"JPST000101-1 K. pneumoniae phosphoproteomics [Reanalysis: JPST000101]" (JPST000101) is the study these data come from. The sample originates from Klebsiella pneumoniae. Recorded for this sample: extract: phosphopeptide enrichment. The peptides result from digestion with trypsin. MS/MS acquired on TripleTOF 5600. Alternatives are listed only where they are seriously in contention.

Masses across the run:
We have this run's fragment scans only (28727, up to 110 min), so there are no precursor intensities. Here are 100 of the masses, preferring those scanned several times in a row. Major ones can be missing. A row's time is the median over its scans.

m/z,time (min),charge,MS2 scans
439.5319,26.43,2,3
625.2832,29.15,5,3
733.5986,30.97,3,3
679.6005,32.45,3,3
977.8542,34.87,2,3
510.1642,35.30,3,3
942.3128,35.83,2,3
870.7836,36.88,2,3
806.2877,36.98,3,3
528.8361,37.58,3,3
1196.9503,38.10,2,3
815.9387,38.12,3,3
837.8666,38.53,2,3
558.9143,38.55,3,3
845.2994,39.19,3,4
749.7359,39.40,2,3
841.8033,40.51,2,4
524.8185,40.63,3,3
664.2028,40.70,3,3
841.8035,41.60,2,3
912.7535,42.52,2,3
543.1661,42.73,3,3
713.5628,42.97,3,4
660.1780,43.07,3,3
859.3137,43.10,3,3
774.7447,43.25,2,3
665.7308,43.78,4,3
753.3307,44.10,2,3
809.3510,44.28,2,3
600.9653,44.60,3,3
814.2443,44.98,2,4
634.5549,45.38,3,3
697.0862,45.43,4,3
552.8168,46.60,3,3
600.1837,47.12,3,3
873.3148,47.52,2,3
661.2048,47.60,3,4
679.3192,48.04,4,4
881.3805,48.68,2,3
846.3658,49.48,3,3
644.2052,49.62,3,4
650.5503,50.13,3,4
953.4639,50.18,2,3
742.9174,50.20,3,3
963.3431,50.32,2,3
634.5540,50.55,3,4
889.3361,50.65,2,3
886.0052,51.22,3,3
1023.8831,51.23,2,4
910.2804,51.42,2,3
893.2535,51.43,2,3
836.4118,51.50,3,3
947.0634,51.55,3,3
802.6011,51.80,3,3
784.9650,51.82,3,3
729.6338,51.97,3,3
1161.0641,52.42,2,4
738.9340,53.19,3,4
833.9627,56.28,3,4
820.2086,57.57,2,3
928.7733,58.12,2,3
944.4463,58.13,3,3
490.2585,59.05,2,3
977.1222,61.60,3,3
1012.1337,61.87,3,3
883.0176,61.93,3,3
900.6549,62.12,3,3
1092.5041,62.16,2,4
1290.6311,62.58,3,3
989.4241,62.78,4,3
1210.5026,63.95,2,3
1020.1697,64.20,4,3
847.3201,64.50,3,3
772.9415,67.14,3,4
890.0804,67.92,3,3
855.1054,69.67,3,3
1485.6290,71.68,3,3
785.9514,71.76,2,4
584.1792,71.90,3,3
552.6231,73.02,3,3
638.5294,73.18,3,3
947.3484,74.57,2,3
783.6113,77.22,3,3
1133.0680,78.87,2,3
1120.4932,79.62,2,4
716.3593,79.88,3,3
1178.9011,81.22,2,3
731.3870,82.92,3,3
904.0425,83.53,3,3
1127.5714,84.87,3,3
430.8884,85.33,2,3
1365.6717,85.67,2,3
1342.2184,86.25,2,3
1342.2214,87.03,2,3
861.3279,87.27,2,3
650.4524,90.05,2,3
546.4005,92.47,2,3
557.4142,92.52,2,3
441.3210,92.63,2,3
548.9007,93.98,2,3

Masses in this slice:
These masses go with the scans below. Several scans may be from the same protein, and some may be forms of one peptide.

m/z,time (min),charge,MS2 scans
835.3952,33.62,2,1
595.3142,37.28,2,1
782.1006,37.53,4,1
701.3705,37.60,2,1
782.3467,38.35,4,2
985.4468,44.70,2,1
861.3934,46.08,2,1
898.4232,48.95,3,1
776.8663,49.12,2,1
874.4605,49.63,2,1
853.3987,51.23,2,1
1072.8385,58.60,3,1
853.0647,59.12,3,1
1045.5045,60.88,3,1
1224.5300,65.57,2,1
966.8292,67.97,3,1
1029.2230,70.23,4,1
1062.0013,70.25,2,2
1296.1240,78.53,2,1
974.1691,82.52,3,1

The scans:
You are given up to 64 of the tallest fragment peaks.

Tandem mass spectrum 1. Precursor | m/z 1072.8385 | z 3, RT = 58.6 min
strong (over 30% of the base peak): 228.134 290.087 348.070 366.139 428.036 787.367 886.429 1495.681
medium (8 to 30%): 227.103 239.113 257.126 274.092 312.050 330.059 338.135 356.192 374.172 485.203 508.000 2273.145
Sequence: VQQPEFAAGPEGYTFVSHQQEVGTGYFDK [uncertain, 60%]
Matched peaks: b2 (228.134); y8 (886.429); y7 (787.367); y13 (1495.681); int PEF (374.172); b3 (356.192)

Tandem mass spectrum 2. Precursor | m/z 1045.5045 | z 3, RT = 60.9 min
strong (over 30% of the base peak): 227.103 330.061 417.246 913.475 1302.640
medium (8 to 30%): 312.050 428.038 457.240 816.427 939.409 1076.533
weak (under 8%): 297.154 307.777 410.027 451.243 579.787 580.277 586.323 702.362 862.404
Sequence: VAAGASAGNYVNTIAVEDEPEYPGNLDLER [uncertain, 60%]
Matched peaks: y8 (913.475); y11 (1302.640); int EP (227.103); y3 (417.246); y9 (1076.533); b6 (457.240); y7 (816.427); b10 (862.404)

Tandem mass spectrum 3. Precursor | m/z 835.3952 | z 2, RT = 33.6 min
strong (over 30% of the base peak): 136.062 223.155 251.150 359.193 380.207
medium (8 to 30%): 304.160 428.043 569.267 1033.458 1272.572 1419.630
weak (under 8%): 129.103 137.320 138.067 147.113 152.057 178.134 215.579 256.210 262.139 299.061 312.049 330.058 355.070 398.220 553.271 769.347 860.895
Sequence: HLFTSESVSEGHPDK [secure, 99%]
Matched peaks: b2 (251.150); a2 (223.155); y3 (359.193); b3-H2O (380.207); y13 (1419.630); y12 (1272.572); y2 (262.139); y7 (769.347); y5 (553.271); b3 (398.220); y1 (147.113); y1-H2O (129.103)

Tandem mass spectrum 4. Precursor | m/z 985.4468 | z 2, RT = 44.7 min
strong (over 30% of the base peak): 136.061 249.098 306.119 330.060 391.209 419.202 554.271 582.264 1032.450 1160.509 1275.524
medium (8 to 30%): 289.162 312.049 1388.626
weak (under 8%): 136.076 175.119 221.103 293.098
Sequence: [Gln->pyro-Glu]-QHGLYIDGAPC[Carbamidomethyl]AAQSENR [secure, 99%]
Matched peaks: b3 (306.119); a4 (391.209); b4 (419.202); y9 (1032.450); b5 (582.264); y11 (1160.509); y12 (1275.524); b2 (249.098); a5 (554.271); y13 (1388.626); y2 (289.162); a2 (221.103); y1 (175.119); imm. Y (136.076)

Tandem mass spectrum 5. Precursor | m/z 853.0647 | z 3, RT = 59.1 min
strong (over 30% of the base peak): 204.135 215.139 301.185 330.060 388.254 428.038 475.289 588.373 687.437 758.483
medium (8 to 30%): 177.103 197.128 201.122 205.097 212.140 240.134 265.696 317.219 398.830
Sequence: EIGYVHSDM[Oxidation]GFDANSC[Carbamidomethyl]AVLSAIGK [probable, 90%]
Matched peaks: y2 (204.135); a2 (215.139); y6 (588.373); y5 (475.289); y7 (687.437); y8 (758.483); y4 (388.254); y3 (317.219); int GF (205.097); int LS (201.122); int GF-CO (177.103)

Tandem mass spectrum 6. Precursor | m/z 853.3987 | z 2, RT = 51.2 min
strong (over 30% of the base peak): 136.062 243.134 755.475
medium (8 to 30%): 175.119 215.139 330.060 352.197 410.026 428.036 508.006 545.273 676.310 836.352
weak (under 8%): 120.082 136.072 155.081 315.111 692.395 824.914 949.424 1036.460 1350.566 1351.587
Sequence: IEIPGC[Carbamidomethyl]SLC[Carbamidomethyl]MGNQAR [secure, 99%]
Matched peaks: b2 (243.134); y7 (836.352); a2 (215.139); y5 (545.273); y1 (175.119); y6 (676.310); y9 (1036.460); y12 (1350.566); y8 (949.424); int PGC[Carbamidomethyl] (315.111)

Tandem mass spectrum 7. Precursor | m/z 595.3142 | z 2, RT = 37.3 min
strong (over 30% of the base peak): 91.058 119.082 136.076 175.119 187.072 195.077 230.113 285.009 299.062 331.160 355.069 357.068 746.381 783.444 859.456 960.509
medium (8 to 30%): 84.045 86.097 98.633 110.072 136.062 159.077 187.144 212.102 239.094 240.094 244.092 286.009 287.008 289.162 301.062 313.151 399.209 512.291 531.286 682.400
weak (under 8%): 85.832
Sequence: TQTLSQLENR [secure, 99%]
Matched peaks: b2 (230.113); y6 (746.381); y8 (960.509); y1 (175.119); y7 (859.456); b3 (331.160); imm. L/I (86.097); b3-H2O (313.151); y2 (289.162); imm. E-H2O (84.045); b5 (531.286); b2-H2O (212.102)
Likely co-fragmented peptide: DAGYTAVISHR (2+), giving b2 (187.072); b3 (244.092); y3 (399.209); y4 (512.291); y6 (682.400); y7 (783.444)

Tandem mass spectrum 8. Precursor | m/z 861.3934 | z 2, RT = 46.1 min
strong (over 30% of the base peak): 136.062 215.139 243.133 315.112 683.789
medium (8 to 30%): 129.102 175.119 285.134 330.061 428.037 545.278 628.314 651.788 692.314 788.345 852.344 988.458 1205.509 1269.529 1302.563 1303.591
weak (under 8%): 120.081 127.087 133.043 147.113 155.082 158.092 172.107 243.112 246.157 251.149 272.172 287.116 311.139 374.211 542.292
Relative to scan 6, the neutral mass is about 15.99 Da heavier. The peaks in common include that scan's b2, y1 and y5. Moved by the same mass: scan 6's y6 to 692.314, y7 to 852.344.
Sequence: IEIPGC[Carbamidomethyl]SLC[Carbamidomethyl]M[Oxidation]GNQAR [secure, 99%]
Matched peaks: b2 (243.133); y12 2+ (683.789); a2 (215.139); int PGC[Carbamidomethyl] (315.112); y7-CH4SO (788.345); y12-CH4SO (1302.563); y12-CH4SO 2+ (651.788); y9-CH4SO (988.458); y7 (852.344); y11-CH4SO (1205.509); y1 (175.119); y5 (545.278); y11 (1269.529); y6-CH4SO (628.314); y6 (692.314); y3 (374.211); y2 (246.157); y1-NH3 (158.092); imm. C(cam) (133.043)

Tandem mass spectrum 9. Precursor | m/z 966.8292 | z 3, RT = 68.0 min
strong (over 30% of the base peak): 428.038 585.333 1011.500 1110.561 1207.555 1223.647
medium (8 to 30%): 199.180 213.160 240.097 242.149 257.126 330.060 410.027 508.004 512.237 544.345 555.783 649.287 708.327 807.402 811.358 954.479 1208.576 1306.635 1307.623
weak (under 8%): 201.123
Sequence: VLDHQDVFGVLLQQVGTTGEIHDYSK [probable, 90%]
Matched peaks: b10 (1110.561); b9 (1011.500); y11 (1207.555); b11 (1223.647); y5 (649.287); b7 (807.402); b8 (954.479); y12 (1306.635); int LQ (242.149); b10 2+ (555.783); y4 (512.237); b2 (213.160); b6 (708.327); int QQ (257.126)

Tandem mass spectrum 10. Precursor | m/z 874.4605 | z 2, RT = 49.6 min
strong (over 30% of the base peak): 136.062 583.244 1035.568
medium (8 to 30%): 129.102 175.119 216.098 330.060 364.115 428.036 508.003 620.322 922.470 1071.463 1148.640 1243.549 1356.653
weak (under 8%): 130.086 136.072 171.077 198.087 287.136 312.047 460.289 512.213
Sequence: QASQNAILNANYIATR [probable, 90%]
Matched peaks: y9 (1035.568); b6-NH3 (583.244); y8 (922.470); y10 (1148.640); y1 (175.119); b5-NH3 (512.213); y4 (460.289); b3 (287.136)

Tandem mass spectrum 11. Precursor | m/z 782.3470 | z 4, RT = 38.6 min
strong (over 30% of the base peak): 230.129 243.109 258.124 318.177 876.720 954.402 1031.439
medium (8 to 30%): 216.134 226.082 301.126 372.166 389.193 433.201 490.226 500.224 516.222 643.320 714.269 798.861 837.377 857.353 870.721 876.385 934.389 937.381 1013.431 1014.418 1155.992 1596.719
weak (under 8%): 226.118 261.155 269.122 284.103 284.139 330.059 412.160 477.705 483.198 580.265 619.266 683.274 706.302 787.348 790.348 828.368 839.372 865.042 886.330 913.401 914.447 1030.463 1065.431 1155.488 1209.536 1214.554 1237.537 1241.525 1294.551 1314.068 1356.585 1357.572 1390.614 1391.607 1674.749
Sequence: AWNQPGNNGQDRDPWGSSKPGGNSEGN[Deamidated]GNK [secure, 98%]
Matched peaks: y11 (1031.439); b2 (258.124); a2 (230.129); y3 (318.177); y26 3+ iso1 (876.720); int NQ (243.109); b3 (372.166); y17 2+ (837.377); y5 (490.226); y26 3+ (876.385); y11-H2O (1013.431); y11-NH3 (1014.418); y11 2+ (516.222); int PWGSSK (643.320); y10 (934.389); int SK (216.134); b4 (500.224); int WN (301.126); y4 (433.201); y20 2+ (1030.463); y12 2+ (580.265); int PGN (269.122); b4-NH3 (483.198); int QP (226.118); y26 2+ (1314.068); y7 (706.302); y6 (619.266); y17-H2O 2+ (828.368); y2 (261.155); y15 iso1 (1391.607); y15 (1390.614); int PW (284.139)

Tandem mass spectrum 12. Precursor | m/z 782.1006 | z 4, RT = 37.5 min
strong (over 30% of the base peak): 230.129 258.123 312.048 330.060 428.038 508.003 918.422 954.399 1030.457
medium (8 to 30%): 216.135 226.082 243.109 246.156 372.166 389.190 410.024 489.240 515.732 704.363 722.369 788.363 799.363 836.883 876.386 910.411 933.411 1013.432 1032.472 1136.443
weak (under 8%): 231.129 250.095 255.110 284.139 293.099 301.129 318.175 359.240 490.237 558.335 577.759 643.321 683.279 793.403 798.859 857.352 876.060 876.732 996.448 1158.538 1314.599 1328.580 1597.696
Against scan 11, the neutral mass is about 0.99 Da lighter. The peaks in common include scan 11's b2, b3 and y3. Moved by the same mass, divided by the ion's charge: that scan's y5 to 489.240, y10 to 933.411, y11 to 1030.457, y11 2+ to 515.732, y17 2+ to 836.883.
Sequence: AWNQPGNNGQDRDPWGSSKPGGNSEGNGNK [probable, 90%]
Matched peaks: y11 (1030.457); b2 (258.123); a2 (230.129); y9 (876.386); y11-NH3 (1013.432); int NQ (243.109); y10 (933.411); b3 (372.166); y17 2+ (836.883); y11 2+ (515.732); y5 (489.240); int SK (216.135); y16 2+ (788.363); y26 3+ (876.060); y12 (1158.538); int PWGSSK (643.321); y14-H2O (1314.599); y6-NH3 2+ (301.129); y3 (318.175); int PW (284.139)

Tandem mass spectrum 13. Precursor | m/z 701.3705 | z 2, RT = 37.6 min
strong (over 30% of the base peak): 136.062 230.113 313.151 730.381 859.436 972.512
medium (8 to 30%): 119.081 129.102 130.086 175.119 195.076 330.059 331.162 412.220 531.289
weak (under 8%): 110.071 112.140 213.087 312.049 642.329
Sequence: TQTVLEAQGEVAR [secure, 99%]
Matched peaks: b2 (230.113); y9 (972.512); b3-H2O (313.151); y7 (730.381); y5 (531.289); y1 (175.119); b3 (331.162); b4-H2O (412.220); b2-NH3 (213.087)

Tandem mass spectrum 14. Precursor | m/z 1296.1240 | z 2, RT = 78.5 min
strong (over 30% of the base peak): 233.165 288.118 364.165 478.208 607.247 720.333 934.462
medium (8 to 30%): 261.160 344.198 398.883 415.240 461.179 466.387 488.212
Sequence: FITADFAQVDYTDAVTILENC[Carbamidomethyl]GK [probable, 90%]
Matched peaks: y6 (720.333); y4 (478.208); a2 (233.165); int TAD (288.118); y3 (364.165); y5 (607.247); y8 (934.462); b2 (261.160); b3-H2O (344.198); y4-NH3 (461.179); b4-H2O (415.240)

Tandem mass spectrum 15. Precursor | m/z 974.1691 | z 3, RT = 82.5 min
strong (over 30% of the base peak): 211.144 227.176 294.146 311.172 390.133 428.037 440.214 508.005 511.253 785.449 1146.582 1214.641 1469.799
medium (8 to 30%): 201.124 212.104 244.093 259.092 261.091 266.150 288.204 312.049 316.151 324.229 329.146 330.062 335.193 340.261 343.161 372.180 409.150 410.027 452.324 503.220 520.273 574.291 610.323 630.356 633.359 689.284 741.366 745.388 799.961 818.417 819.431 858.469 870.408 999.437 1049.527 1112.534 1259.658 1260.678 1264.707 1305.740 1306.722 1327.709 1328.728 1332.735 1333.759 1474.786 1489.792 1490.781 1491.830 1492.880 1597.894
Sequence: S[Phospho]LQEAVMEEIIKPILPTEWLNASTK [secure, 99%]
Matched peaks: y10 (1146.582); y13 (1469.799); b3-H3PO4 (311.172); b5-H3PO4 (511.253); b4-H3PO4 (440.214); int MEE (390.133); y7 (819.431); b6-H3PO4 (610.323); int MEEI (503.220); y5 (520.273); b7-H3PO4 (741.366); y6 (633.359); int IIKP (452.324); y11 (1259.658); int PIL (324.229); b3 (409.150); y9 (1049.527); int QEA (329.146); b10-H3PO4 (1112.534); y14 (1597.894); y3 (335.193); b9-H3PO4 (999.437); b8-H3PO4 (870.408); int EEI (372.180)

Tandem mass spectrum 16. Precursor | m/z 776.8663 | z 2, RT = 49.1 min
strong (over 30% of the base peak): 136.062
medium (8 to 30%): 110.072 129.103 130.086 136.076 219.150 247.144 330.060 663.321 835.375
Sequence: FVIGGPM[Oxidation]GDC[Carbamidomethyl]GLTGR [uncertain, 60%]
Matched peaks: y6 (663.321); a2 (219.150); y8 (835.375); b2 (247.144)

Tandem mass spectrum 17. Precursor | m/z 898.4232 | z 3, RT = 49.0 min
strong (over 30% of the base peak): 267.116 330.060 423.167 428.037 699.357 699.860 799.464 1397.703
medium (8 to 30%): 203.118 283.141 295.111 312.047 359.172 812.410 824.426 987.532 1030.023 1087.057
Sequence: no confident match

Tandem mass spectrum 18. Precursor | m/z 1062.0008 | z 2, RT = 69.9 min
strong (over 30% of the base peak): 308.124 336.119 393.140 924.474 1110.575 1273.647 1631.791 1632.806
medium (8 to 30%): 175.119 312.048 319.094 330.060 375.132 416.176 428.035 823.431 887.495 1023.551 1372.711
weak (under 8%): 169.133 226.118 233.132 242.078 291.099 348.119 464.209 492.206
Sequence: [Carbamidomethyl]-DYGVGSDVYSVTSFTELAR [favoured, 65%]
Matched peaks: a2 (308.124); b3 (393.140); y11 (1273.647); b2 (336.119); y10 (1110.575); y8 (924.474); y15 iso1 (1632.806); y15 (1631.791); y12 (1372.711); y7 (823.431); y9 (1023.551); b3-H2O (375.132); y1 (175.119); b4 (492.206)

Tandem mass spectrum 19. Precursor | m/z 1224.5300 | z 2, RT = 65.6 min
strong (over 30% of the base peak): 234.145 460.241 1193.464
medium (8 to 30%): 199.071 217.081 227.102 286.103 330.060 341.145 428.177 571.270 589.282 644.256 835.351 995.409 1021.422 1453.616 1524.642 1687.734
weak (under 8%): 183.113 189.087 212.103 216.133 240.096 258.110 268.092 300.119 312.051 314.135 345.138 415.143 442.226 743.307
Sequence: DTSEQTVYAFLGDGEMDEPESK [probable, 90%]
Matched peaks: y4 (460.241); y11 (1193.464); y2 (234.145); b2 (217.081); y5-H2O (571.270); y9 (1021.422); y5 (589.282); b6-H2O (644.256); y14 (1524.642); b2-H2O (199.071); b3-H2O (286.103); y7 (835.351); int EP (227.102); y13 (1453.616); int SEQ (345.138); b4-H2O (415.143); y4-H2O (442.226); int EQ (258.110); int EQ-H2O (240.096); y2-H2O (216.133); a2 (189.087); int PES (314.135)

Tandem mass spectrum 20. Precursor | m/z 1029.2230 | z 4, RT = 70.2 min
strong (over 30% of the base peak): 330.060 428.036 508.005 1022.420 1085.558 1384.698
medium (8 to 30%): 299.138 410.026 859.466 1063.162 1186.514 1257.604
Sequence: MYGEAQENVYYYITTLNENYHMPAMPEGAEEGIRK as its M+2 isotope [uncertain, 50%]
Matched peaks: y13 (1384.698); y10 (1085.558); b9 (1022.420); y8 (859.466)

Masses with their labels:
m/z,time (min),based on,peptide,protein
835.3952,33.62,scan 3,HLFTSESVSEGHPDK,metK
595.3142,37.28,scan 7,TQTLSQLENR,gcvP
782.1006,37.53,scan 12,AWNQPGNNGQDRDPWGSSKPGGNSEGNGNK,hflK
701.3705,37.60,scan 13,TQTVLEAQGEVAR,hflK
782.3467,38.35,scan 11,AWNQPGNNGQDRDPWGSSKPGGNSEGN[Deamidated]GNK,hflK
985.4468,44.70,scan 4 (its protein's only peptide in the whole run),[Gln->pyro-Glu]-QHGLYIDGAPC[Carbamidomethyl]AAQSENR,Aldehyde dehydrogenase family protein (A0A485UF23) (rests on one peptide)
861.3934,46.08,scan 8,IEIPGC[Carbamidomethyl]SLC[Carbamidomethyl]M[Oxidation]GNQAR,Aconitate hydratase B (W9BCI4)
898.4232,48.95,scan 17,unknown,-
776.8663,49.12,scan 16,FVIGGPM[Oxidation]GDC[Carbamidomethyl]GLTGR (uncertain),"metK, if the peptide is right"
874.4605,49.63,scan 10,QASQNAILNANYIATR,gcvP
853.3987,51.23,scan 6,IEIPGC[Carbamidomethyl]SLC[Carbamidomethyl]MGNQAR,Aconitate hydratase B (W9BCI4)
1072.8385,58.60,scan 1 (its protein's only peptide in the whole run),VQQPEFAAGPEGYTFVSHQQEVGTGYFDK (uncertain),"aceA, if the peptide is right (rests on one peptide)"
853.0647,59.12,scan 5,EIGYVHSDM[Oxidation]GFDANSC[Carbamidomethyl]AVLSAIGK,metK
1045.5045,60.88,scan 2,VAAGASAGNYVNTIAVEDEPEYPGNLDLER (uncertain),"aceE, if the peptide is right"
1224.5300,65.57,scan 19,DTSEQTVYAFLGDGEMDEPESK,aceE
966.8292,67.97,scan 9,VLDHQDVFGVLLQQVGTTGEIHDYSK,gcvP
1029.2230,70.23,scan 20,MYGEAQENVYYYITTLNENYHMPAMPEGAEEGIRK as its M+2 isotope (uncertain),"aceE, if the peptide is right"
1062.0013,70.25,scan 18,[Carbamidomethyl]-DYGVGSDVYSVTSFTELAR (uncertain),"aceE, if the peptide is right"
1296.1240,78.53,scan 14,FITADFAQVDYTDAVTILENC[Carbamidomethyl]GK,asnS
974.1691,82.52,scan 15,S[Phospho]LQEAVMEEIIKPILPTEWLNASTK,metK

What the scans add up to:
- Scans 3, 5 and 15: 3 peptides of S-adenosylmethionine synthase (metK, A6TDV1). These scans cover residues 4-18, 75-98 and 198-222 of its 384 residues. Scan 16 may belong here too.
- Scans 7, 9 and 10: 3 peptides of Glycine dehydrogenase (decarboxylating) (gcvP, A6TDR5). These scans cover residues 2-11, 206-231 and 780-795 of its 957 residues.
- Scans 11, 12 and 13: 2 peptides of Protein HflK (hflK, A0A377WBQ6). These scans cover residues 2-31 and 294-306 of its 423 residues.